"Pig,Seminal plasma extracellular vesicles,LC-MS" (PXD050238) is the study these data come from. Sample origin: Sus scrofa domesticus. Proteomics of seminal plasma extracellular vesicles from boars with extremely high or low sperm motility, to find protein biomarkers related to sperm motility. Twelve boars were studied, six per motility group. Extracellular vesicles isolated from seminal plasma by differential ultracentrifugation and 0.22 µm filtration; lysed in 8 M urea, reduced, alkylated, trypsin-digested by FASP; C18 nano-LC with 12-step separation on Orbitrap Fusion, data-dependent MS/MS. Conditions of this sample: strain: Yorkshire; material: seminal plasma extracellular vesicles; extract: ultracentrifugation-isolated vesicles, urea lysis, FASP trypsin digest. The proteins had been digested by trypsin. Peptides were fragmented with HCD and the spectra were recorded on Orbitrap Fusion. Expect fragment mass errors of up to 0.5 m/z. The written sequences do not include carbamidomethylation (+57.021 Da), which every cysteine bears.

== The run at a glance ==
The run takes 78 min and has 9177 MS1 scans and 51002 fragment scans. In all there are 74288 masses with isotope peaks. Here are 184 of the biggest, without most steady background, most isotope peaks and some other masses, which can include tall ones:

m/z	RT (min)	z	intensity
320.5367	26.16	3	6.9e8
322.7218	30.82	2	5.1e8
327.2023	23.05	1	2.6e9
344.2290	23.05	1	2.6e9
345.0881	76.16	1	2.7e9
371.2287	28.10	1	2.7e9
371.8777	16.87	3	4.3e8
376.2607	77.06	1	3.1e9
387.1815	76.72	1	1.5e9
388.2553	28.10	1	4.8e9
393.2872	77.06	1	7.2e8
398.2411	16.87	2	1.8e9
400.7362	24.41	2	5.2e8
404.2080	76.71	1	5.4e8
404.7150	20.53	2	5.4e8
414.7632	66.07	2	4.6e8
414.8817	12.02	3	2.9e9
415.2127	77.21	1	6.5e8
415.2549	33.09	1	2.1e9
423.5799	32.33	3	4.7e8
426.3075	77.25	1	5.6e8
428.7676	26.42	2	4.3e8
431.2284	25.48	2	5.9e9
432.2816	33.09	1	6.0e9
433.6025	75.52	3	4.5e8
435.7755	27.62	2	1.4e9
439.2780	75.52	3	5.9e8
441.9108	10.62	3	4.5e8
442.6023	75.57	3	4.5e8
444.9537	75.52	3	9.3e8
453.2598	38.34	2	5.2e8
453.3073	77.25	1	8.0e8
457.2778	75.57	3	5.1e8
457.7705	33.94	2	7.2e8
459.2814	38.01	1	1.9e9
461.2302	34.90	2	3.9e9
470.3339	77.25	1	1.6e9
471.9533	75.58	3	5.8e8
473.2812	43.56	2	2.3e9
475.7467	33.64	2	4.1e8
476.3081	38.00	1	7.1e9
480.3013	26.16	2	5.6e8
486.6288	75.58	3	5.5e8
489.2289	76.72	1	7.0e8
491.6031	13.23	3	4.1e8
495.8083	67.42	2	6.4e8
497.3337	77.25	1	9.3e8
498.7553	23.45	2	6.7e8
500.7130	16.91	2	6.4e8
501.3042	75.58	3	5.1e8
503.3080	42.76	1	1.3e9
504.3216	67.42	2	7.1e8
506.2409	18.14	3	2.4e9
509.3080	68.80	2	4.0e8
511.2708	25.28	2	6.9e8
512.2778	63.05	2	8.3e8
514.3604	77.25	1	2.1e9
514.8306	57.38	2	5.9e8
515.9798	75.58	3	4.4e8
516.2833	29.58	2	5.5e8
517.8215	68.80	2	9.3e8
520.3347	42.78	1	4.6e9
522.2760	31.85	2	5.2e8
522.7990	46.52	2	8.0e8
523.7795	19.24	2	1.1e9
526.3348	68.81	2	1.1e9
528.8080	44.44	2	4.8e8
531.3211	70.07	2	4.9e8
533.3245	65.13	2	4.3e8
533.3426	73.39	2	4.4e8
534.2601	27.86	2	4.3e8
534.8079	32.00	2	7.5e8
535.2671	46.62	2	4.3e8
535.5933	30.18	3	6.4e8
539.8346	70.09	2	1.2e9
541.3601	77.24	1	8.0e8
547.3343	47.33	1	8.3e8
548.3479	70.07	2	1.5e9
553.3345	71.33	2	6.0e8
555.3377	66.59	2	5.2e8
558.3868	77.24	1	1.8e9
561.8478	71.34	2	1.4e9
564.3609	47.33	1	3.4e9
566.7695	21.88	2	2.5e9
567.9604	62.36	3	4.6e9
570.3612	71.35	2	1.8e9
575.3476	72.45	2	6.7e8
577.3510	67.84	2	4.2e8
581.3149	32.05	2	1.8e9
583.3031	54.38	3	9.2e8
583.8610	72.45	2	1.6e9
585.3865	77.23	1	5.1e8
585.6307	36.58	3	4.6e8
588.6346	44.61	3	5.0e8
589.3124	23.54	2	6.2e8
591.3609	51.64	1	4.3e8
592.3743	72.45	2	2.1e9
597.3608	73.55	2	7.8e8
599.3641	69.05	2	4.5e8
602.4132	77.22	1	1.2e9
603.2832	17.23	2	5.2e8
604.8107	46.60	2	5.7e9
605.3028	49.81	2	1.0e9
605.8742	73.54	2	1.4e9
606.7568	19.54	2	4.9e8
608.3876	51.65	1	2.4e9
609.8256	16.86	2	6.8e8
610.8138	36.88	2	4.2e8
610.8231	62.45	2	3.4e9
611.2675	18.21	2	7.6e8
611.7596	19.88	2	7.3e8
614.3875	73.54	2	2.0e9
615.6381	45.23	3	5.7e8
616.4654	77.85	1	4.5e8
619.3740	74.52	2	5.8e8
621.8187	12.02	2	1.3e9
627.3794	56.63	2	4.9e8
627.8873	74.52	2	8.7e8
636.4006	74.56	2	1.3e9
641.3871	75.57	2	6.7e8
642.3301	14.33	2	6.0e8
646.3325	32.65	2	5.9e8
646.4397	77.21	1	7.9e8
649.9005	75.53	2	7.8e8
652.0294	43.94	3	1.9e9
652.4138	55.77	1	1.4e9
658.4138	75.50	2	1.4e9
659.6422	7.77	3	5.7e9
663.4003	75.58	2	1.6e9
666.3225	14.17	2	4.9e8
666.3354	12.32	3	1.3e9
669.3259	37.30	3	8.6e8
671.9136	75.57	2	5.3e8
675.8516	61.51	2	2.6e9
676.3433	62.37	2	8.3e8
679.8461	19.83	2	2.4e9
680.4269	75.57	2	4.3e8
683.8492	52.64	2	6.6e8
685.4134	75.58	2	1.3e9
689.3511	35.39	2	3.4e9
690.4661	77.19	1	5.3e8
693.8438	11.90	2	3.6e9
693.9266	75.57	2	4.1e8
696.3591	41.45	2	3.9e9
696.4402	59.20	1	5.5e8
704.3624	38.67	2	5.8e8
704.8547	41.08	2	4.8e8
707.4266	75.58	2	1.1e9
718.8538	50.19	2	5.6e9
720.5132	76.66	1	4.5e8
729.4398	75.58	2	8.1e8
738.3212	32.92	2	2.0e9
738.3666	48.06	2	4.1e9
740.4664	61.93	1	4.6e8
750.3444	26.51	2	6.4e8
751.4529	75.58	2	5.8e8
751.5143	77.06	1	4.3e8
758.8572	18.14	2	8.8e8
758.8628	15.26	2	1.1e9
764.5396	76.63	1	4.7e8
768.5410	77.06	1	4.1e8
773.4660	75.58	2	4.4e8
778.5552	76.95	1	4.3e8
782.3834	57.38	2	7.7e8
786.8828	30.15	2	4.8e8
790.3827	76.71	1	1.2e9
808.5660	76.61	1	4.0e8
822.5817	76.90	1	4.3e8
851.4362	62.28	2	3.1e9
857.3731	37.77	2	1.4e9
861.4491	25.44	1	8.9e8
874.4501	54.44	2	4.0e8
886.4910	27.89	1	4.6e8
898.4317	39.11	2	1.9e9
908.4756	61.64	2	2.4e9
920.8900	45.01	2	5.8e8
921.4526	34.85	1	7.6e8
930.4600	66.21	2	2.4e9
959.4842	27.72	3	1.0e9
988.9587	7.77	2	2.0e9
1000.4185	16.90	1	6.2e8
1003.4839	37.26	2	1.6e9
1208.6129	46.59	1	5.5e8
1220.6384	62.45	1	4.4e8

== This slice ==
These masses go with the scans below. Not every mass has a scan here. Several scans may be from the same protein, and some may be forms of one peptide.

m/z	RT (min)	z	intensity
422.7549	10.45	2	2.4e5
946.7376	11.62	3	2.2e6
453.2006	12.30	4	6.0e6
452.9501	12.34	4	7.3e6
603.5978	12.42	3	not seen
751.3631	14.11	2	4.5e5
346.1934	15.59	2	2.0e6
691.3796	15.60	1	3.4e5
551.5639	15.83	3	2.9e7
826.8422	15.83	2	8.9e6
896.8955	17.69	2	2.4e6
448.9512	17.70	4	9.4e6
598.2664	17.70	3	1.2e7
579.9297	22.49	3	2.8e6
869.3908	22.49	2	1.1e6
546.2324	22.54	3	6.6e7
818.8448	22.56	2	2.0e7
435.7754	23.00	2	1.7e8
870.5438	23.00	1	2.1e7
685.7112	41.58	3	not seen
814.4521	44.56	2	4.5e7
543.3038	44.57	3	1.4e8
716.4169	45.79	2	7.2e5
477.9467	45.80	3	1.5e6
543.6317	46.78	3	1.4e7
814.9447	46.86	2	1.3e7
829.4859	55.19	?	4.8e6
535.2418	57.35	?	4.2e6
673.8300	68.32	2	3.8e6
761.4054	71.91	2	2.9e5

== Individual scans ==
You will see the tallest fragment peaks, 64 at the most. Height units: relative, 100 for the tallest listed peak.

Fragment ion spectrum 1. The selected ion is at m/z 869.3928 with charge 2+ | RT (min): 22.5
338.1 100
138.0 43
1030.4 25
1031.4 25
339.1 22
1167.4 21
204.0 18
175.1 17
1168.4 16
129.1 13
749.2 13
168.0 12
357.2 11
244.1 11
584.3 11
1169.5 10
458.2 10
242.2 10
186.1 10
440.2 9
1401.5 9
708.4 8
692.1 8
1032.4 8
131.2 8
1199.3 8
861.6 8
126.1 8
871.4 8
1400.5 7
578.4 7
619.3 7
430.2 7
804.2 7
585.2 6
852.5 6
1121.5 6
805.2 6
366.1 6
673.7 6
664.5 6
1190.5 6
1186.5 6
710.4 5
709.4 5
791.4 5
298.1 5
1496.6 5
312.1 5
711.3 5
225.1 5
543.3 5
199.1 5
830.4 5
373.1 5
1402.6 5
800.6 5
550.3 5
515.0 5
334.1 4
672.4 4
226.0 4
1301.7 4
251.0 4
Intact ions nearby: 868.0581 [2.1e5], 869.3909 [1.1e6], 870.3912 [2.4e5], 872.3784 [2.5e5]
Marked peaks:
| m/z | ion |
|---|---|
| 175.1 | y1 |
| 338.1 | y2 |
| 710.4 | y6 |
| 1030.4 | y8 |
| 1167.4 | y9 |
| 584.3 | y9^2 |
| 1496.6 | y12 |
| 749.2 | y12^2 |
| 242.2 | b2 |
| 357.2 | b3 |
| 458.2 | b4 |
| 708.4 | b6 |
| 1400.5 | b12 |
| 852.5 | y7-18 |
| 225.1 | b2-17 |
| 440.2 | b4-18 |
| 430.2 | a4 |
| 543.3 | a5 |
| 1168.4 | y9 iso1 |
Suggested sequence: IQN[+0.9840]TLHCCGVTDYR (confidence 0.98)

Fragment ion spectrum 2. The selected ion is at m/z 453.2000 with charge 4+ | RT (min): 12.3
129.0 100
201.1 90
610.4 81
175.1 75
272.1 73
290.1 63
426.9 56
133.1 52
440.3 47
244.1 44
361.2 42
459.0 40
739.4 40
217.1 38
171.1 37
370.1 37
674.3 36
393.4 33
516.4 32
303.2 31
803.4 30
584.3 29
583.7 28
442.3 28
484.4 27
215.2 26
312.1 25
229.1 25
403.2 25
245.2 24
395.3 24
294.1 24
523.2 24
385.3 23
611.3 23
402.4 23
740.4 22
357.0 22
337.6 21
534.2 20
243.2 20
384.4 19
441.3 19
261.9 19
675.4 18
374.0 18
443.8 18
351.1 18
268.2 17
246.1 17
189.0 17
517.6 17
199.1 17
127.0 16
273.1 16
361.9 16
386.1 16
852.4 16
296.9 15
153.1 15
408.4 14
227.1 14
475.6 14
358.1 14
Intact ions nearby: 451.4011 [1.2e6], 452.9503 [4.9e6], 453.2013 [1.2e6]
Marked peaks:
| m/z | ion |
|---|---|
| 175.1 | y1 |
| 303.2 | y2 |
| 440.3 | y3 |
| 674.3 | y5 |
| 803.4 | y6 |
| 402.4 | y6^2 |
| 459.0 | y7^2 |
| 516.4 | y8^2 |
| 290.1 | b2 |
| 403.2 | b3 |
| 272.1 | b2-18 |
| 441.3 | y3 iso1 |
Suggested sequence: ECIGGCTDLESM[+15.9949]HKR isolated at M+1 (confidence 0.99)

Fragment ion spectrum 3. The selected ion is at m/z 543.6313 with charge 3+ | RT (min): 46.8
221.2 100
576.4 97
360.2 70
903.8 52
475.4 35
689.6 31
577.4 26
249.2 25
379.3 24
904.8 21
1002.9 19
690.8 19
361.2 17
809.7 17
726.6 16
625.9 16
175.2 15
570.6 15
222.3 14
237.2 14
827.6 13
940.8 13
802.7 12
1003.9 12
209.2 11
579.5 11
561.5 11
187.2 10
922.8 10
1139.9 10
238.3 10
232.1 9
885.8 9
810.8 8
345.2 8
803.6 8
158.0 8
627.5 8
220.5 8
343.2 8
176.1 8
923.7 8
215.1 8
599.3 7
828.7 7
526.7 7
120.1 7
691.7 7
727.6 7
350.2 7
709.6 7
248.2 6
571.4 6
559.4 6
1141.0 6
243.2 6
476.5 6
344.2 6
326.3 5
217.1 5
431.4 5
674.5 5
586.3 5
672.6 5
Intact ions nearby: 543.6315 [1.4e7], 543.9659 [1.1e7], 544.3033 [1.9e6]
Marked peaks:
| m/z | ion |
|---|---|
| 175.2 | y1 |
| 232.1 | y2 |
| 360.2 | y3 |
| 475.4 | y4 |
| 576.4 | y5 |
| 689.6 | y6 |
| 802.7 | y7 |
| 903.8 | y8 |
| 1002.9 | y9 |
| 1139.9 | y10 |
| 570.6 | y10^2 |
| 249.2 | b2 |
| 627.5 | b5 |
| 726.6 | b6 |
| 827.6 | b7 |
| 940.8 | b8 |
| 559.4 | y5-17 |
| 672.6 | y6-17 |
| 561.5 | y10-18^2 |
| 709.6 | b6-17 |
| 809.7 | b7-18 |
| 221.2 | a2 |
| 120.1 | imm. F |
| 361.2 | y3 iso1 |
| 476.5 | y4 iso1 |
| 577.4 | y5 iso1 |
| 727.6 | b6 iso1 |
| 810.8 | b7-18 iso1 |
| 828.7 | b7 iso1 |
| 904.8 | y8 iso1 |
| 1003.9 | y9 iso1 |
| 1141.0 | y10 iso1 |
Suggested sequence: TFLQHVTLITN[+0.9840]QGR (confidence 0.85); else TFLQHVTLITNQ[+0.9840]GR (confidence 0.15)
These differ only in where the modification sits.

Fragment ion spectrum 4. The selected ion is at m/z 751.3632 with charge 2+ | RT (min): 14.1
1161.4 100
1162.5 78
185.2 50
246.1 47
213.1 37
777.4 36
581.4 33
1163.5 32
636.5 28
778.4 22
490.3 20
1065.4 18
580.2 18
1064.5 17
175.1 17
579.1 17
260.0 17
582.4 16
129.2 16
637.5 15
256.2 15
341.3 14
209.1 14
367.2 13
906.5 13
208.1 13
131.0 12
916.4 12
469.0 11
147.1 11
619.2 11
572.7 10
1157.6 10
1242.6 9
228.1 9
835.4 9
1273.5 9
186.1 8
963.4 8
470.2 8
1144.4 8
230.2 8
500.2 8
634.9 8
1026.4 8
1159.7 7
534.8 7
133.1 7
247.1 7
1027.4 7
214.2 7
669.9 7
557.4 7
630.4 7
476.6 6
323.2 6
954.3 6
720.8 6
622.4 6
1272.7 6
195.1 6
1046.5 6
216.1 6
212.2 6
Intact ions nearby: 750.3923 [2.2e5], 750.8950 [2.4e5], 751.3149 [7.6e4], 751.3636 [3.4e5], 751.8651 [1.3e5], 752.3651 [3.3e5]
Marked peaks:
| m/z | ion |
|---|---|
| 175.1 | y1 |
| 246.1 | y2 |
| 490.3 | y4 |
| 619.2 | y5 |
| 777.4 | y7 |
| 906.5 | y8 |
| 1064.5 | y10 |
| 1161.4 | y11 |
| 581.4 | y11^2 |
| 213.1 | b2 |
| 341.3 | b3 |
| 228.1 | y2-18 |
| 1046.5 | y10-18 |
| 1144.4 | y11-17 |
| 1272.7 | y12-17 |
| 636.5 | y12-18^2 |
| 195.1 | b2-18 |
| 323.2 | b3-18 |
| 185.2 | a2 |
| 778.4 | y7 iso1 |
| 1162.5 | y11 iso1 |
Suggested sequence: IVQPGTEGTEEDAR (confidence 0.99)

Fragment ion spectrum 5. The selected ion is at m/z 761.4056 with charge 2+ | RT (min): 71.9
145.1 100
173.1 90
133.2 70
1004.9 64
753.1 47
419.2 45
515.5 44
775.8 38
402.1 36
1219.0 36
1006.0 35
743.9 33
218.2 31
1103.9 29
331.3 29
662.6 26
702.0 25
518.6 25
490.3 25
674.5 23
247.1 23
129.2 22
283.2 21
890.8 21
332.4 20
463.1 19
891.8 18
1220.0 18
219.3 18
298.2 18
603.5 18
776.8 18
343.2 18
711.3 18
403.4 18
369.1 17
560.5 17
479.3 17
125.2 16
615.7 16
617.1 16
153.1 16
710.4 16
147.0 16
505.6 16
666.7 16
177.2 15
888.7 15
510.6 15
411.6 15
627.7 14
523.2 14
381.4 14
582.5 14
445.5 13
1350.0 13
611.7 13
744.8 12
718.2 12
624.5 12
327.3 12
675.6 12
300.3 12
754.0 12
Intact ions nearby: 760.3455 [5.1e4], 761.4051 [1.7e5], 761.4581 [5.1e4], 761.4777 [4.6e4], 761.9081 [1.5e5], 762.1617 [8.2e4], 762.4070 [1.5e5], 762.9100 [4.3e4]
Marked peaks:
| m/z | ion |
|---|---|
| 218.2 | y2 |
| 331.3 | y3 |
| 515.5 | y5 |
| 662.6 | y6 |
| 775.8 | y7 |
| 890.8 | y8 |
| 1004.9 | y9 |
| 1103.9 | y10 |
| 1219.0 | y11 |
| 1350.0 | y12 |
| 711.3 | y13^2 |
| 173.1 | b2 |
| 419.2 | b4 |
| 518.6 | b5 |
| 129.2 | y1-18 |
| 145.1 | a2 |
| 490.3 | a5 |
| 776.8 | y7 iso1 |
| 1006.0 | y9 iso1 |
| 1220.0 | y11 iso1 |
Suggested sequence: TAMN[+0.9840]VNDLFLAIAK (confidence 0.98)

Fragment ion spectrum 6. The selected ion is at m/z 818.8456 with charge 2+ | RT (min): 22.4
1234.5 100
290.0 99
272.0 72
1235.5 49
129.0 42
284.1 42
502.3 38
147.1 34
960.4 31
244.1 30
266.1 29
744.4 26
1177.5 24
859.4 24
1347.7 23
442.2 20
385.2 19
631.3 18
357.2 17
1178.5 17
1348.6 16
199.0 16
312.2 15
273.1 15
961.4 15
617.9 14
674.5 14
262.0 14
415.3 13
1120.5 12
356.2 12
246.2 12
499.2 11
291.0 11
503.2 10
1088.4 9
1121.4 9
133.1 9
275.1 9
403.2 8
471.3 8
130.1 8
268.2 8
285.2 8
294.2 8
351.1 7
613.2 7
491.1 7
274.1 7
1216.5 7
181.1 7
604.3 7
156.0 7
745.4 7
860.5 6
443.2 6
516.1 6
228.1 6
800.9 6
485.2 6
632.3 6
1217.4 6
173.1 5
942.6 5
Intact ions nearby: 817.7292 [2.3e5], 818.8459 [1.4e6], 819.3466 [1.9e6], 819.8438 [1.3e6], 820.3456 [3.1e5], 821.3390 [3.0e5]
Marked peaks:
| m/z | ion |
|---|---|
| 147.1 | y1 |
| 284.1 | y2 |
| 415.3 | y3 |
| 502.3 | y4 |
| 631.3 | y5 |
| 744.4 | y6 |
| 859.4 | y7 |
| 960.4 | y8 |
| 1120.5 | y9 |
| 1177.5 | y10 |
| 1234.5 | y11 |
| 617.9 | y11^2 |
| 1347.7 | y12 |
| 674.5 | y12^2 |
| 290.0 | b2 |
| 403.2 | b3 |
| 129.0 | y1-18 |
| 266.1 | y2-18 |
| 485.2 | y4-17 |
| 613.2 | y5-18 |
| 1216.5 | y11-18 |
| 272.0 | b2-18 |
| 385.2 | b3-18 |
| 442.2 | b4-18 |
| 499.2 | b5-18 |
| 262.0 | a2 |
| 443.2 | b4-18 iso1 |
| 503.2 | y4 iso1 |
| 632.3 | y5 iso1 |
| 745.4 | y6 iso1 |
| 860.5 | y7 iso1 |
| 961.4 | y8 iso1 |
| 1121.4 | y9 iso1 |
| 1178.5 | y10 iso1 |
| 1235.5 | y11 iso1 |
| 1348.6 | y12 iso1 |
Suggested sequence: ECIGGCTDLESMHK (confidence 0.99)

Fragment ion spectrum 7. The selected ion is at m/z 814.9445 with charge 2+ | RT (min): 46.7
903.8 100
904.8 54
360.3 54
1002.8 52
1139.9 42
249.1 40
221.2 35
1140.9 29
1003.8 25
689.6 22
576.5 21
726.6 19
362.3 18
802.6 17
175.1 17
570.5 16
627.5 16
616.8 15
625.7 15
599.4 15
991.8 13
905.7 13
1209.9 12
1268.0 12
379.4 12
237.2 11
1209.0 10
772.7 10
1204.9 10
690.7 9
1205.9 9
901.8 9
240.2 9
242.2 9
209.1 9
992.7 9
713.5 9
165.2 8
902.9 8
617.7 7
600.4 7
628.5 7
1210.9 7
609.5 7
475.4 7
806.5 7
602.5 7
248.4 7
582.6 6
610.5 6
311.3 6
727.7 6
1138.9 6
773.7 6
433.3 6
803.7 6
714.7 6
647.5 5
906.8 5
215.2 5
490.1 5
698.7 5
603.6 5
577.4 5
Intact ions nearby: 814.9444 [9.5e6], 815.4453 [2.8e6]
The same neutral mass as scan 3, in a different charge state and at about the same time. The peaks in common include scan 3's y4, y5, y6, y7, y8, y9, y10 and y10^2.
Marked peaks:
| m/z | ion |
|---|---|
| 175.1 | y1 |
| 360.3 | y3 |
| 475.4 | y4 |
| 576.5 | y5 |
| 689.6 | y6 |
| 802.6 | y7 |
| 903.8 | y8 |
| 1002.8 | y9 |
| 1139.9 | y10 |
| 570.5 | y10^2 |
| 1268.0 | y11 |
| 249.1 | b2 |
| 362.3 | b3 |
| 627.5 | b5 |
| 726.6 | b6 |
| 215.2 | y2-17 |
| 625.7 | y11-18^2 |
| 609.5 | b5-18 |
| 221.2 | a2 |
| 599.4 | a5 |
| 698.7 | a6 |
| 577.4 | y5 iso1 |
| 628.5 | b5 iso1 |
| 690.7 | y6 iso1 |
| 727.7 | b6 iso1 |
| 803.7 | y7 iso1 |
| 904.8 | y8 iso1 |
| 1003.8 | y9 iso1 |
| 1140.9 | y10 iso1 |
Suggested sequence: TFLQHVTLITN[+0.9840]QGR (confidence 0.95)

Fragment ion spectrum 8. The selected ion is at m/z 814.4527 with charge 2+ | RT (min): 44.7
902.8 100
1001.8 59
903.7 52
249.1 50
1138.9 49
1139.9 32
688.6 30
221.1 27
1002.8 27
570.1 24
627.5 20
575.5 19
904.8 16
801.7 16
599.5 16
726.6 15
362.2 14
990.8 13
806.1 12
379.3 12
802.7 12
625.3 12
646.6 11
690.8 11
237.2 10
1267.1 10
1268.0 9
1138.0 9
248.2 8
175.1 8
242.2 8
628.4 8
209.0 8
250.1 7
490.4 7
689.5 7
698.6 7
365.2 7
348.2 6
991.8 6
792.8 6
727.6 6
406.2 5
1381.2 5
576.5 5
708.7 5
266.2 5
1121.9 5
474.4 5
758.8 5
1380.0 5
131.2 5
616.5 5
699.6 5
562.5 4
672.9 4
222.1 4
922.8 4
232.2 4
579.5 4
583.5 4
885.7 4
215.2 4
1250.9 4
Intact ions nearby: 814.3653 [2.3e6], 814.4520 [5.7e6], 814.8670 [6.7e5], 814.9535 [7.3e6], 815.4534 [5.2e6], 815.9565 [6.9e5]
Relative to scan 3, the neutral mass is about 0.98 Da lighter. The peaks in common include scan 3's b2, b5, b6, y1, y2 and y10^2.
Marked peaks:
| m/z | ion |
|---|---|
| 175.1 | y1 |
| 232.2 | y2 |
| 474.4 | y4 |
| 575.5 | y5 |
| 688.6 | y6 |
| 801.7 | y7 |
| 902.8 | y8 |
| 1001.8 | y9 |
| 1138.9 | y10 |
| 570.1 | y10^2 |
| 1267.1 | y11 |
| 690.8 | y12^2 |
| 249.1 | b2 |
| 362.2 | b3 |
| 490.4 | b4 |
| 627.5 | b5 |
| 726.6 | b6 |
| 215.2 | y2-17 |
| 885.7 | y8-17 |
| 1121.9 | y10-17 |
| 625.3 | y11-18^2 |
| 708.7 | b6-18 |
| 922.8 | b8-18 |
| 1138.0 | b10-17 |
| 1250.9 | b11-18 |
| 221.1 | a2 |
| 599.5 | a5 |
| 698.6 | a6 |
| 576.5 | y5 iso1 |
| 628.4 | b5 iso1 |
| 689.5 | y6 iso1 |
| 727.6 | b6 iso1 |
| 903.7 | y8 iso1 |
| 1002.8 | y9 iso1 |
| 1139.9 | y10 iso1 |
| 1268.0 | y11 iso1 |
Suggested sequence: TFLQHVTLITNQGR (confidence 0.99)

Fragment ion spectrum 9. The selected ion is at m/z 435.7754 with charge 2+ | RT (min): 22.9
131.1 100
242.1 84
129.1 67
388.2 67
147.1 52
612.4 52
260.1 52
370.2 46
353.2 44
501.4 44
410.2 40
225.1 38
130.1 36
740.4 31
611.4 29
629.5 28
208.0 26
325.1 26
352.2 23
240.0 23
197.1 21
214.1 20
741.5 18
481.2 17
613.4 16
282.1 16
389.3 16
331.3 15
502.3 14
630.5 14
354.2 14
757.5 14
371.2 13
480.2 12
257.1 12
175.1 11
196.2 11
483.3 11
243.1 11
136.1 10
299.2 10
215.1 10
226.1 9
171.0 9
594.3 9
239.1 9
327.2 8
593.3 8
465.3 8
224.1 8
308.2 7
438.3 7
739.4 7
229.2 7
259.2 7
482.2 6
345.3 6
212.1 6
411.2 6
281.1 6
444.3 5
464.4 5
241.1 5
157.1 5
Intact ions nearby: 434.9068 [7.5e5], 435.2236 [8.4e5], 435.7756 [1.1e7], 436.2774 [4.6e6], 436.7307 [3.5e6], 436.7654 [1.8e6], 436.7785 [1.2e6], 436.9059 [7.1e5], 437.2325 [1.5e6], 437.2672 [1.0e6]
Marked peaks:
| m/z | ion |
|---|---|
| 147.1 | y1 |
| 260.1 | y2 |
| 331.3 | y3 |
| 388.2 | y4 |
| 501.4 | y5 |
| 629.5 | y6 |
| 757.5 | y7 |
| 242.1 | b2 |
| 370.2 | b3 |
| 483.3 | b4 |
| 129.1 | y1-18 |
| 739.4 | y7-18 |
| 224.1 | b2-18 |
| 225.1 | b2-17 |
| 352.2 | b3-18 |
| 353.2 | b3-17 |
| 465.3 | b4-18 |
| 593.3 | b6-18 |
| 594.3 | b6-17 |
| 214.1 | a2 |
| 611.4 | b6 or y6-18 |
| 354.2 | b3-17 iso1 |
| 371.2 | b3 iso1 |
| 389.3 | y4 iso1 |
| 502.3 | y5 iso1 |
| 630.5 | y6 iso1 |
Suggested sequence: LQQIGALK (confidence 0.99)

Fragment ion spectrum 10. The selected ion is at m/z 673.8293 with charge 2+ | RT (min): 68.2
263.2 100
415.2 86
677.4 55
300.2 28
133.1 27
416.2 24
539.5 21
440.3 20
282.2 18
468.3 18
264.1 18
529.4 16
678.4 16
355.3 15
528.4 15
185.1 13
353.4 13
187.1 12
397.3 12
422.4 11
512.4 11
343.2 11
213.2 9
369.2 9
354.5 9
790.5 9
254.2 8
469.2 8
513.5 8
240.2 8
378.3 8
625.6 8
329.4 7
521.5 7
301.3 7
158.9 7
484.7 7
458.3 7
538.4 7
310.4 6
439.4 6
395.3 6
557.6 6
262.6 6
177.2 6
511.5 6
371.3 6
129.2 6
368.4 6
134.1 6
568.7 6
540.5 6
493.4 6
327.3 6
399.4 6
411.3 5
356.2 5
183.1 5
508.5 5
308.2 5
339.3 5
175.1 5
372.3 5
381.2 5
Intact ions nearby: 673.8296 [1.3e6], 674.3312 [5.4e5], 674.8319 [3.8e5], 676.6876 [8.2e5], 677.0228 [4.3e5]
Marked peaks:
| m/z | ion |
|---|---|
| 263.2 | y2 |
| 378.3 | y3 |
| 493.4 | y4 |
| 677.4 | y6 |
| 790.5 | y7 |
| 187.1 | b2 |
| 300.2 | b3 |
| 371.3 | b4 |
| 458.3 | b5 |
| 282.2 | b3-18 |
| 353.4 | b4-18 |
| 440.3 | b5-18 |
| 343.2 | a4 |
| 529.4 | a6 |
| 678.4 | y6 iso1 |
Suggested sequence: EGLASVLPSDDPF (confidence 0.99)

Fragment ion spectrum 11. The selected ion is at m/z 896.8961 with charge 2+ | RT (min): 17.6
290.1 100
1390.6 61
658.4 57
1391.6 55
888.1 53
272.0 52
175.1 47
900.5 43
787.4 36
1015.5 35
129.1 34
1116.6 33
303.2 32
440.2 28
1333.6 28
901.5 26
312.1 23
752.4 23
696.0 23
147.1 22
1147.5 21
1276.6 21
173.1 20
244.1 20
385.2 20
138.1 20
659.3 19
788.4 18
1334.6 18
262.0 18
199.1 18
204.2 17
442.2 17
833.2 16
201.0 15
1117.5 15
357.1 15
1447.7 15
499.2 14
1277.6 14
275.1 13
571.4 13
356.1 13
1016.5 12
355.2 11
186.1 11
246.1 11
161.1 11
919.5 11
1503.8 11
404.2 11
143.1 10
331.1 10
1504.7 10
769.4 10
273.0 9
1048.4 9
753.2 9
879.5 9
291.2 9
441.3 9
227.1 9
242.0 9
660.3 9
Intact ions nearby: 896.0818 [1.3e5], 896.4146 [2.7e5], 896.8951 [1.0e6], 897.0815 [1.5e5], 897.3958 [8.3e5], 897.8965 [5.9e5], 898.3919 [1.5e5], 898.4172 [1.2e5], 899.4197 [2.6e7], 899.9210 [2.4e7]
Compared with scan 6, this peptide measures about 156.10 Da heavier. The peaks in common include that scan's b2. Moved by the same mass: that scan's y1 to 303.2 (y2 here), y2 to 440.2 (y3 here), y3 to 571.4 (y4 here), y4 to 658.4 (y5 here), y5 to 787.4 (y6 here).
Marked peaks:
| m/z | ion |
|---|---|
| 175.1 | y1 |
| 303.2 | y2 |
| 440.2 | y3 |
| 571.4 | y4 |
| 658.4 | y5 |
| 787.4 | y6 |
| 900.5 | y7 |
| 1015.5 | y8 |
| 1116.6 | y9 |
| 1276.6 | y10 |
| 1333.6 | y11 |
| 1390.6 | y12 |
| 696.0 | y12^2 |
| 1503.8 | y13 |
| 752.4 | y13^2 |
| 290.1 | b2 |
| 769.4 | y6-18 |
| 272.0 | b2-18 |
| 385.2 | b3-18 |
| 442.2 | b4-18 |
| 262.0 | a2 |
| 499.2 | b5-18 or y8-18^2 |
| 888.1 | precursor-18^2 |
| 441.3 | y3 iso1 |
| 659.3 | y5 iso1 |
| 788.4 | y6 iso1 |
| 901.5 | y7 iso1 |
| 1016.5 | y8 iso1 |
| 1117.5 | y9 iso1 |
| 1277.6 | y10 iso1 |
| 1334.6 | y11 iso1 |
| 1391.6 | y12 iso1 |
| 1504.7 | y13 iso1 |
Suggested sequence: ECIGGCTDLESMHKR (confidence 0.99)

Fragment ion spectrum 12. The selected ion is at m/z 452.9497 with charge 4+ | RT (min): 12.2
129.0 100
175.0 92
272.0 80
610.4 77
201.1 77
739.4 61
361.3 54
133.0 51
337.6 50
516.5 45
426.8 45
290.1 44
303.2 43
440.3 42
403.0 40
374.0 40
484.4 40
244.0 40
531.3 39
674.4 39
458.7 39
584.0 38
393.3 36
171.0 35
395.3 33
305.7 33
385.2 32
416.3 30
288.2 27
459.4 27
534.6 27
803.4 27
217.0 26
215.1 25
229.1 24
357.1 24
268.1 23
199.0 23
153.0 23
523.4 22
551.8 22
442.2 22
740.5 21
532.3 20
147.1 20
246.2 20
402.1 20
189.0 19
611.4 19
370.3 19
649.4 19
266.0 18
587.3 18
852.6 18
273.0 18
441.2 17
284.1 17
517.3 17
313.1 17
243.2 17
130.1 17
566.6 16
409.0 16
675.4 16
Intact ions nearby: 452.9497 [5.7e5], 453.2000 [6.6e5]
Relative to scan 11, the neutral mass is about 15.99 Da heavier. Shared peaks include scan 11's b2, y1, y2 and y3. Moved by the same mass: that scan's y4 to 587.3, y5 to 674.4, y6 to 803.4.
Marked peaks:
| m/z | ion |
|---|---|
| 175.0 | y1 |
| 303.2 | y2 |
| 440.3 | y3 |
| 587.3 | y4 |
| 674.4 | y5 |
| 803.4 | y6 |
| 402.1 | y6^2 |
| 458.7 | y7^2 |
| 516.5 | y8^2 |
| 290.1 | b2 |
| 442.2 | b4-18 |
Suggested sequence: ECIGGCTDLESM[+15.9949]HKR (confidence 0.99)

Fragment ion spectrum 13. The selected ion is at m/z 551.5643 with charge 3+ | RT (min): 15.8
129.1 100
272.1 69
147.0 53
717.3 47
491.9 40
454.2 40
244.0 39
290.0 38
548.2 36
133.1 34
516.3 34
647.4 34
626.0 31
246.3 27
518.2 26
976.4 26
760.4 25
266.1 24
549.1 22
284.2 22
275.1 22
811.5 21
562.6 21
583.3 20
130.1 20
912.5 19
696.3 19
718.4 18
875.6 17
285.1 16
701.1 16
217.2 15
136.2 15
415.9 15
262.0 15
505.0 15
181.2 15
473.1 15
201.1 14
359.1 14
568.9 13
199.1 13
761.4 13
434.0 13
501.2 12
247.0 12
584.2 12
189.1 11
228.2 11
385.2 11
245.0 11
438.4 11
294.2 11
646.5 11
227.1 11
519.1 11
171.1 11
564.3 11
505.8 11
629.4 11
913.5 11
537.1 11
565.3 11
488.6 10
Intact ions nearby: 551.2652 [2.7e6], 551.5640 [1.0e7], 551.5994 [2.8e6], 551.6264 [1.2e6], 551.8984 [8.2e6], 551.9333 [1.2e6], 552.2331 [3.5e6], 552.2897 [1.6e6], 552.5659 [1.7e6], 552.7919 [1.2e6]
Against scan 6, the neutral mass is about 15.99 Da heavier. Recurring here: that scan's b2, y1 and y2. Shifted by that mass, divided by the ion's charge: scan 6's y4 to 518.2, y5 to 647.4, y6 to 760.4, y8 to 976.4, y11^2 to 626.0.
Marked peaks:
| m/z | ion |
|---|---|
| 147.0 | y1 |
| 284.2 | y2 |
| 518.2 | y4 |
| 647.4 | y5 |
| 760.4 | y6 |
| 976.4 | y8 |
| 568.9 | y9^2 |
| 626.0 | y11^2 |
| 290.0 | b2 |
| 129.1 | y1-18 |
| 501.2 | y4-17 |
| 272.1 | b2-18 |
| 385.2 | b3-18 |
| 262.0 | a2 |
| 438.4 | y7^2 or b8-18^2 |
| 519.1 | y4 iso1 |
| 761.4 | y6 iso1 |
Suggested sequence: ECIGGCTDLESM[+15.9949]HK (confidence 0.99)

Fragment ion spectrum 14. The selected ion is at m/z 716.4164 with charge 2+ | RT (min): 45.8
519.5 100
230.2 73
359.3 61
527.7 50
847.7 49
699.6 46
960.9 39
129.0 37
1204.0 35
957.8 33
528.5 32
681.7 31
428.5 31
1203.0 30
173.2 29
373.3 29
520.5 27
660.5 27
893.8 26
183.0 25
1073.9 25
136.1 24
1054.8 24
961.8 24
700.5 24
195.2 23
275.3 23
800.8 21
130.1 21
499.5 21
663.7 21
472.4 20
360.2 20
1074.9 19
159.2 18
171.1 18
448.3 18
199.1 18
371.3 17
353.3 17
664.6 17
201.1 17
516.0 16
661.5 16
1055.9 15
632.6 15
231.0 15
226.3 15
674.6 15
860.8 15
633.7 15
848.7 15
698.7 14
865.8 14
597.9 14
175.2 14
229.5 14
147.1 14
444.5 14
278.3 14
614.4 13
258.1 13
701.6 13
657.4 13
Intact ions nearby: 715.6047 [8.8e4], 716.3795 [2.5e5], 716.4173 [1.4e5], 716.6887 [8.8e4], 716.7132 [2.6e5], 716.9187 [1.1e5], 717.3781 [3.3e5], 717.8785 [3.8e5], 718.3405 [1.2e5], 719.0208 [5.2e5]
Marked peaks:
| m/z | ion |
|---|---|
| 147.1 | y1 |
| 275.3 | y2 |
| 519.5 | y4 |
| 632.6 | y5 |
| 847.7 | y7 |
| 960.9 | y8 |
| 1073.9 | y9 |
| 1203.0 | y10 |
| 230.2 | b2 |
| 359.3 | b3 |
| 472.4 | b4 |
| 444.5 | a4 |
| 360.2 | b3 iso1 |
| 520.5 | y4 iso1 |
| 848.7 | y7 iso1 |
| 961.8 | y8 iso1 |
| 1074.9 | y9 iso1 |
Suggested sequence: TQELLSQLPFKK (confidence 0.99)

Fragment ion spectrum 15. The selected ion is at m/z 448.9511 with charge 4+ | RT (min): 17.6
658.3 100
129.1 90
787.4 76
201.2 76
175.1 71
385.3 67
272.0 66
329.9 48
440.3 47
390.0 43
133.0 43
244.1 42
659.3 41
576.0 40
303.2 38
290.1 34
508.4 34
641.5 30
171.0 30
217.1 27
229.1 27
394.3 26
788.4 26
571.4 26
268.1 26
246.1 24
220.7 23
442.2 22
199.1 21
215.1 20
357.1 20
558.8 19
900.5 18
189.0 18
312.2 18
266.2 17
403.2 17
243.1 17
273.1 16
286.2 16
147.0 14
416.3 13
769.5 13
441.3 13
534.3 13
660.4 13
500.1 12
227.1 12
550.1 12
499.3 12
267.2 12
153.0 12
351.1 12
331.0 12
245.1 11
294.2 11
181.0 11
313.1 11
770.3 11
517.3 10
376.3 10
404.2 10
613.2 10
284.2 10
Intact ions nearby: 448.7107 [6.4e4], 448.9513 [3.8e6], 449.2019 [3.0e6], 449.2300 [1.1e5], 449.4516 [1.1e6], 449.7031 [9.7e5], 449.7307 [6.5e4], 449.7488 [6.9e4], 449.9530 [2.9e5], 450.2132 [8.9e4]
The same neutral mass as scan 11, at another charge and at about the same time. Recurring here: scan 11's b2, y1, y2, y3, y4, y5, y6 and y7.
Marked peaks:
| m/z | ion |
|---|---|
| 175.1 | y1 |
| 303.2 | y2 |
| 440.3 | y3 |
| 220.7 | y3^2 |
| 571.4 | y4 |
| 658.3 | y5 |
| 329.9 | y5^2 |
| 787.4 | y6 |
| 394.3 | y6^2 |
| 900.5 | y7 |
| 508.4 | y8^2 |
| 558.8 | y9^2 |
| 290.1 | b2 |
| 403.2 | b3 |
| 517.3 | b5 |
| 390.0 | b7^2 |
| 272.0 | b2-18 |
| 286.2 | y2-17 or y4^2 |
| 499.3 | b5-18 or y8-18^2 |
| 441.3 | y3 iso1 |
| 659.3 | y5 iso1 |
| 788.4 | y6 iso1 |
Suggested sequence: ECIGGCTDLESMHKR (confidence 0.99)

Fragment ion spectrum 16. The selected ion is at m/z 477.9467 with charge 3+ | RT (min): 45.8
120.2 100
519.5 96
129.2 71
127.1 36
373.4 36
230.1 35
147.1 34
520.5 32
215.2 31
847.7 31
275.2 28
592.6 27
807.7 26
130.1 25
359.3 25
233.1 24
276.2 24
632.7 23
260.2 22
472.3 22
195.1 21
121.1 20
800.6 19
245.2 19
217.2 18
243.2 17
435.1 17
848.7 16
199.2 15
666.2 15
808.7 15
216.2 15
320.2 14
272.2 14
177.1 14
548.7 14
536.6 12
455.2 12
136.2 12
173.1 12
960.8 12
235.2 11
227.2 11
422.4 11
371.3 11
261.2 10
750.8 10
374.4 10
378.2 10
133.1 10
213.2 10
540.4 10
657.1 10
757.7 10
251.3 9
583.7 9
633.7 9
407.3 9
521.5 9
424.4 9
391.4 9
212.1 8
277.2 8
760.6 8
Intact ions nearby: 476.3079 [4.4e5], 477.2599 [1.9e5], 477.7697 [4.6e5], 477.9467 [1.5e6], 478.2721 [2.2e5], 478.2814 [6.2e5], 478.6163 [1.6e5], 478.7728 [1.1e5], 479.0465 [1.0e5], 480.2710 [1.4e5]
The same neutral mass as scan 14, in a different charge state and at about the same time. Recurring here: scan 14's b2, b3, y1, y2, y4, y5, y7 and y8.
Marked peaks:
| m/z | ion |
|---|---|
| 147.1 | y1 |
| 275.2 | y2 |
| 422.4 | y3 |
| 519.5 | y4 |
| 632.7 | y5 |
| 760.6 | y6 |
| 847.7 | y7 |
| 424.4 | y7^2 |
| 960.8 | y8 |
| 666.2 | y11^2 |
| 230.1 | b2 |
| 359.3 | b3 |
| 800.6 | b7 |
| 129.2 | y1-18 |
| 213.2 | b2-17 |
| 212.1 | b2-18 or y3^2 |
| 120.2 | imm. F |
| 520.5 | y4 iso1 |
| 633.7 | y5 iso1 |
| 848.7 | y7 iso1 |
Suggested sequence: TQELLSQLPFKK (confidence 0.99)

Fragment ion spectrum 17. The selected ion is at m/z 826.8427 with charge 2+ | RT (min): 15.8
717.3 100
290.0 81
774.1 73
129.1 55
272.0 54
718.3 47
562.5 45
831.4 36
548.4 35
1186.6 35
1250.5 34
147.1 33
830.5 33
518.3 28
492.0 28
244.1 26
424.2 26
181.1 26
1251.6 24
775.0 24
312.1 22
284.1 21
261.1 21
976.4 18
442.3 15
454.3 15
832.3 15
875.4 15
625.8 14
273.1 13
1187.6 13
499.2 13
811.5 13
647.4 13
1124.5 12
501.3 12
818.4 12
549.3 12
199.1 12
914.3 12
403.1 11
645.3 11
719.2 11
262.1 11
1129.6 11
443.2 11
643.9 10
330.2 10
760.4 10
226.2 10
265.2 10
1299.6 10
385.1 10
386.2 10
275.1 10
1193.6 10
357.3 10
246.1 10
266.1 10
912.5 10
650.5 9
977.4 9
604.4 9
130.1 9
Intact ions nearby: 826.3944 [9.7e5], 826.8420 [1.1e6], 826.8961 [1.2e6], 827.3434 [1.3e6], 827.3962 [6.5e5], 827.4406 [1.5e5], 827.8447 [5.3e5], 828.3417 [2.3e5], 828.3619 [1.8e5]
The same neutral mass as scan 13, at another charge and at about the same time. The peaks in common include that scan's b2, y1, y2, y5, y6, y8 and y11^2.
Marked peaks:
| m/z | ion |
|---|---|
| 147.1 | y1 |
| 284.1 | y2 |
| 647.4 | y5 |
| 760.4 | y6 |
| 875.4 | y7 |
| 976.4 | y8 |
| 1193.6 | y10 |
| 1250.5 | y11 |
| 625.8 | y11^2 |
| 290.0 | b2 |
| 403.1 | b3 |
| 129.1 | y1-18 |
| 272.0 | b2-18 |
| 385.1 | b3-18 |
| 499.2 | b5-18 |
| 977.4 | y8 iso1 |
| 1251.6 | y11 iso1 |
Suggested sequence: ECIGGCTDLESM[+15.9949]HK (confidence 0.99)

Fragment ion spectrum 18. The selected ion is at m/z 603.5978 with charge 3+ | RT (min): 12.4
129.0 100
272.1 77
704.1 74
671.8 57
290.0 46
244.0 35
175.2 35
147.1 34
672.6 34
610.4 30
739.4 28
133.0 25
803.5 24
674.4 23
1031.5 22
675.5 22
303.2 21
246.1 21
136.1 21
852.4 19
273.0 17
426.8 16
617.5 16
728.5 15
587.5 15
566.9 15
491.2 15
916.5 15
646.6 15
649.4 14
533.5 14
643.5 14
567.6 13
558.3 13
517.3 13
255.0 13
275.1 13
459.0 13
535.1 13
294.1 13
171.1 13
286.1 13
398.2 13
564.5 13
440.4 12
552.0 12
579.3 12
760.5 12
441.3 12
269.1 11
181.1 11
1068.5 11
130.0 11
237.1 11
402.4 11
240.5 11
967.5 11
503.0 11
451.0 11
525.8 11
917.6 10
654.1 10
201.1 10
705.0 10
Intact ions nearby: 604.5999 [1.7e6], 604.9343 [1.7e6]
Same neutral mass as scan 12, in a different charge state and at about the same time. Recurring here: that scan's y1, y2, y3, y4, y5, y6, y6^2 and y7^2.
Marked peaks:
| m/z | ion |
|---|---|
| 175.2 | y1 |
| 303.2 | y2 |
| 440.4 | y3 |
| 587.5 | y4 |
| 674.4 | y5 |
| 803.5 | y6 |
| 402.4 | y6^2 |
| 916.5 | y7 |
| 459.0 | y7^2 |
| 1031.5 | y8 |
| 566.9 | y9^2 |
| 704.1 | y12^2 |
| 760.5 | y13^2 |
| 290.0 | b2 |
| 517.3 | b5 |
| 272.1 | b2-18 |
| 917.6 | y7 iso1 |
Suggested sequence: ECIGGCTDLESM[+15.9949]HKR (confidence 0.99)

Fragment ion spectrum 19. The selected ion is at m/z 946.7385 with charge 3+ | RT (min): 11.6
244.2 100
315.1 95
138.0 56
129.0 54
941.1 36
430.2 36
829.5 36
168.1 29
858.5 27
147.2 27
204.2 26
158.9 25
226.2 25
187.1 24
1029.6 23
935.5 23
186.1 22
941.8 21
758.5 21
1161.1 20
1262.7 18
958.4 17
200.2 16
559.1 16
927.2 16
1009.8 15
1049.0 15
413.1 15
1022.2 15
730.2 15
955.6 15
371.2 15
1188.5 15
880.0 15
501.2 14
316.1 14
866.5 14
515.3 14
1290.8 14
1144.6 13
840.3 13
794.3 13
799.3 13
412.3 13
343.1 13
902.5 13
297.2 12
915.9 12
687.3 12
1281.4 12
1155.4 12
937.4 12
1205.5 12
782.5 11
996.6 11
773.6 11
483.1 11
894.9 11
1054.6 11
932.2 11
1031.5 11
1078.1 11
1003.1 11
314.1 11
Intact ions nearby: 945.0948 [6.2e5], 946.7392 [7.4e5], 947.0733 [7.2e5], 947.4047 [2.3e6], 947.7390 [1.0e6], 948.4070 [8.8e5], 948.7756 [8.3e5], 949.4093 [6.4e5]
Marked peaks: nothing assigned
Suggested sequence: not identified

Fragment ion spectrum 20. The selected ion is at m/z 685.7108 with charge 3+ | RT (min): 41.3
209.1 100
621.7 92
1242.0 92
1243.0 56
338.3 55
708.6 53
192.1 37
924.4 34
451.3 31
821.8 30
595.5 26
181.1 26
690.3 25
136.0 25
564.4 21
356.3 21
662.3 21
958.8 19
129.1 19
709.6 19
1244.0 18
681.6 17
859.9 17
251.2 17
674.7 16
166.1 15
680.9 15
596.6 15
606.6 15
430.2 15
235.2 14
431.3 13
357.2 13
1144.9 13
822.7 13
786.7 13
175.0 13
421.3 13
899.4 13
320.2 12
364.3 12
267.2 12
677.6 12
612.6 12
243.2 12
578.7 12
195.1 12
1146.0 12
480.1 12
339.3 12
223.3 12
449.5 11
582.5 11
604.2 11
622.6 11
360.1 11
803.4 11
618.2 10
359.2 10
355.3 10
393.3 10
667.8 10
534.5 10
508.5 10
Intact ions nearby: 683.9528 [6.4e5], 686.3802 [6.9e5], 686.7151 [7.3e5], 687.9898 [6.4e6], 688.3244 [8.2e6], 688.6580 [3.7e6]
Marked peaks:
| m/z | ion |
|---|---|
| 508.5 | y4 |
| 595.5 | y5 |
| 708.6 | y6 |
| 821.8 | y7 |
| 958.8 | y8 |
| 480.1 | y8^2 |
| 1144.9 | y10 |
| 1242.0 | y11 |
| 621.7 | y11^2 |
| 690.3 | y12^2 |
| 803.4 | y14^2 |
| 859.9 | y15^2 |
| 924.4 | y16^2 |
| 209.1 | b2 |
| 338.3 | b3 |
| 451.3 | b4 |
| 564.4 | b5 |
| 677.6 | b6 |
| 618.2 | b11^2 |
| 674.7 | b12^2 |
| 320.2 | b3-18 |
| 786.7 | a7 |
| 709.6 | y6 iso1 |
| 822.7 | y7 iso1 |
| 1146.0 | y10 iso1 |
| 1243.0 | y11 iso1 |
Suggested sequence: AHELILHPGEHIISIYGR (confidence 0.99)

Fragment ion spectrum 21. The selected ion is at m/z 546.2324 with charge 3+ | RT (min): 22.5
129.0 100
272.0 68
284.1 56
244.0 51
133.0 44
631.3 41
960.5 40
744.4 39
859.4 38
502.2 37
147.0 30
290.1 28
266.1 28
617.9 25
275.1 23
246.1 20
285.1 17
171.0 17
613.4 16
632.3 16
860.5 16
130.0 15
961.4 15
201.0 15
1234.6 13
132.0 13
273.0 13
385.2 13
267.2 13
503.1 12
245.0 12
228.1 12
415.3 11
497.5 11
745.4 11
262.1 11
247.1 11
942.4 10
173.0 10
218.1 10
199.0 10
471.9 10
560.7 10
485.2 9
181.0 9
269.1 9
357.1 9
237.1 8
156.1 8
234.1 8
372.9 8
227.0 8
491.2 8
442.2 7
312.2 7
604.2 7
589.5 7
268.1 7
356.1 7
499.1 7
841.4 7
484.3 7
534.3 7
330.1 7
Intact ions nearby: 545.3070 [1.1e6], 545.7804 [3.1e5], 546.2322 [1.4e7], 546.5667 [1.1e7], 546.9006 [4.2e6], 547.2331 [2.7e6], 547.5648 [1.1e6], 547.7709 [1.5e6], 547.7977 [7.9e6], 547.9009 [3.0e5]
The same neutral mass as scan 6, at another charge and at about the same time. Shared peaks include that scan's y3, y4, y5, y6, y7, y8, y11 and y11^2.
Marked peaks:
| m/z | ion |
|---|---|
| 147.0 | y1 |
| 284.1 | y2 |
| 415.3 | y3 |
| 502.2 | y4 |
| 631.3 | y5 |
| 744.4 | y6 |
| 372.9 | y6^2 |
| 859.4 | y7 |
| 960.5 | y8 |
| 560.7 | y9^2 |
| 589.5 | y10^2 |
| 1234.6 | y11 |
| 617.9 | y11^2 |
| 290.1 | b2 |
| 129.0 | y1-18 |
| 266.1 | y2-18 |
| 484.3 | y4-18 |
| 613.4 | y5-18 |
| 841.4 | y7-18 |
| 942.4 | y8-18 |
| 471.9 | y8-18^2 |
| 272.0 | b2-18 |
| 385.2 | b3-18 |
| 442.2 | b4-18 |
| 499.1 | b5-18 |
| 262.1 | a2 |
| 503.1 | y4 iso1 |
| 632.3 | y5 iso1 |
| 745.4 | y6 iso1 |
| 860.5 | y7 iso1 |
| 961.4 | y8 iso1 |
Suggested sequence: ECIGGCTDLESMHK (confidence 0.99)

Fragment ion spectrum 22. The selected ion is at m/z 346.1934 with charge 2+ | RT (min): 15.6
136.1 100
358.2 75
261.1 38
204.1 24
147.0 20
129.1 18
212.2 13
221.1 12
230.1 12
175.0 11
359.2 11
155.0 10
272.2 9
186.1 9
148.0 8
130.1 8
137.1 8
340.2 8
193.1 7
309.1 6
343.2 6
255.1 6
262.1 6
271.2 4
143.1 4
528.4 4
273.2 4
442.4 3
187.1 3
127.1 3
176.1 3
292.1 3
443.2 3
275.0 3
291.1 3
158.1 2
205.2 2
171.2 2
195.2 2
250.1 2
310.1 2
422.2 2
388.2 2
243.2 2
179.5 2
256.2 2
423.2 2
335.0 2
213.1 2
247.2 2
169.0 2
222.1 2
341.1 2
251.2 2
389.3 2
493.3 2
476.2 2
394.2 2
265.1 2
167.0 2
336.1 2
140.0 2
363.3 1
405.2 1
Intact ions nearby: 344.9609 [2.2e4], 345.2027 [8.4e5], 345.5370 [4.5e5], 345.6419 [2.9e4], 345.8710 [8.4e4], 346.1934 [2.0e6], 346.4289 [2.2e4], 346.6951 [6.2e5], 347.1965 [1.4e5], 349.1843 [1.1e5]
Marked peaks:
| m/z | ion |
|---|---|
| 147.0 | y1 |
| 204.1 | y2 |
| 261.1 | y3 |
| 358.2 | y4 |
| 221.1 | b2 |
| 129.1 | y1-18 |
| 186.1 | y2-18 |
| 243.2 | y3-18 |
| 193.1 | a2 |
| 359.2 | y4 iso1 |
Suggested sequence: YGIPGGK (confidence 0.85)

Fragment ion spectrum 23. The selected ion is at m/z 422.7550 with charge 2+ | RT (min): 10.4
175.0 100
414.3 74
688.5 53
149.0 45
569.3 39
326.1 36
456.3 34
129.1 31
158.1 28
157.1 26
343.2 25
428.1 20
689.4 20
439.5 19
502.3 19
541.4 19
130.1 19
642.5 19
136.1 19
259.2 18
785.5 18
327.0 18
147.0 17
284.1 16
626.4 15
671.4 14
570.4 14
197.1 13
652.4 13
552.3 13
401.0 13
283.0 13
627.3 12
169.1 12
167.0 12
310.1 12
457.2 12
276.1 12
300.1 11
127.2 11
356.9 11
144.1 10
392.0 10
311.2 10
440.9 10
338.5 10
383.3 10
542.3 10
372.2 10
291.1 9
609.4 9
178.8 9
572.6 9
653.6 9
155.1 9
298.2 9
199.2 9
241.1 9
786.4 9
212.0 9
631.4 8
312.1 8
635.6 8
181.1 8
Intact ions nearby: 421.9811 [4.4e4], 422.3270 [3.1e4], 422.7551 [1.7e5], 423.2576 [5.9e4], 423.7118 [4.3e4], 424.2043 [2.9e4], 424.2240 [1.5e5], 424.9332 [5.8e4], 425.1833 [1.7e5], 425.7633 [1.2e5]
Marked peaks:
| m/z | ion |
|---|---|
| 175.0 | y1 |
| 276.1 | y2 |
| 502.3 | y4 |
| 631.4 | y5 |
| 688.5 | y6 |
| 343.2 | b3 |
| 456.3 | b4 |
| 569.3 | b5 |
| 157.1 | y1-18 |
| 158.1 | y1-17 |
| 259.2 | y2-17 |
| 372.2 | y3-17 |
| 197.1 | b2-17 |
| 326.1 | b3-17 |
| 552.3 | b5-17 |
| 652.4 | b6-18 |
| 129.1 | a1 |
| 457.2 | b4 iso1 |
| 570.4 | b5 iso1 |
| 689.4 | y6 iso1 |
Suggested sequence: RGELLTR (confidence 0.99)

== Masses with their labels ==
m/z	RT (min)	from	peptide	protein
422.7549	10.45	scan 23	RGELLTR	GLRX
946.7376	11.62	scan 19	unknown	-
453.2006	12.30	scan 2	ECIGGCTDLESM[+15.9949]HKR isolated at M+1	GLRX
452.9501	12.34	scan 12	ECIGGCTDLESM[+15.9949]HKR	GLRX
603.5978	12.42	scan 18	ECIGGCTDLESM[+15.9949]HKR	GLRX
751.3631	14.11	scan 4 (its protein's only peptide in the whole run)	IVQPGTEGTEEDAR	Endoplasmic reticulum lectin (A0A480XYA7) (rests on one peptide)
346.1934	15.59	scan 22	YGIPGGK	Jacalin-type lectin domain-containing protein (A0A4X1VUI6)
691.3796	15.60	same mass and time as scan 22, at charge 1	YGIPGGK	Jacalin-type lectin domain-containing protein (A0A4X1VUI6)
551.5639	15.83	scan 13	ECIGGCTDLESM[+15.9949]HK	GLRX
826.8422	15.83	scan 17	ECIGGCTDLESM[+15.9949]HK	GLRX
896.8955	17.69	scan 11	ECIGGCTDLESMHKR	GLRX
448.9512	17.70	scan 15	ECIGGCTDLESMHKR	GLRX
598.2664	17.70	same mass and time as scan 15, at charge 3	ECIGGCTDLESMHKR	GLRX
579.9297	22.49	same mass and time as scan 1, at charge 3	IQN[+0.9840]TLHCCGVTDYR	TSPAN6
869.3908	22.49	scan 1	IQN[+0.9840]TLHCCGVTDYR	TSPAN6
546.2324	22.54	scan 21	ECIGGCTDLESMHK	GLRX
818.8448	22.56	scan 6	ECIGGCTDLESMHK	GLRX
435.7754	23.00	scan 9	LQQIGALK	GLRX
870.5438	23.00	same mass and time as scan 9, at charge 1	LQQIGALK	GLRX
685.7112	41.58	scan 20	AHELILHPGEHIISIYGR	Jacalin-type lectin domain-containing protein (A0A4X1VUI6)
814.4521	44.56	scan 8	TFLQHVTLITNQGR	Jacalin-type lectin domain-containing protein (A0A4X1VUI6)
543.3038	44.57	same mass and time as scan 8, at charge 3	TFLQHVTLITNQGR	Jacalin-type lectin domain-containing protein (A0A4X1VUI6)
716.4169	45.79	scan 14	TQELLSQLPFKK	a variant or close relative of GLRX
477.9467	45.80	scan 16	TQELLSQLPFKK	a variant or close relative of GLRX
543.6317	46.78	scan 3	TFLQHVTLITN[+0.9840]QGR (site uncertain)	Jacalin-type lectin domain-containing protein (A0A4X1VUI6)
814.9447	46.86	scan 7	TFLQHVTLITN[+0.9840]QGR	Jacalin-type lectin domain-containing protein (A0A4X1VUI6)
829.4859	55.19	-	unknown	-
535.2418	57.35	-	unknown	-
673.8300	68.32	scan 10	EGLASVLPSDDPF	Jacalin-type lectin domain-containing protein (A0A4X1VUI6)
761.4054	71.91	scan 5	TAMN[+0.9840]VNDLFLAIAK	RAB5B

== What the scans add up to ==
- Scans 2, 6, 9, 11, 12, 13, 14, 15, 16, 17, 18, 21 and 23: 5 peptides of Glutaredoxin-1 (GLRX, P12309) or of its close relatives.
- Scans 3, 7, 8, 10, 20 and 22: 4 peptides of Jacalin-type lectin domain-containing protein (A0A4X1VUI6). These scans cover residues 175-199, 202-215 and 262-274 of its 274 residues.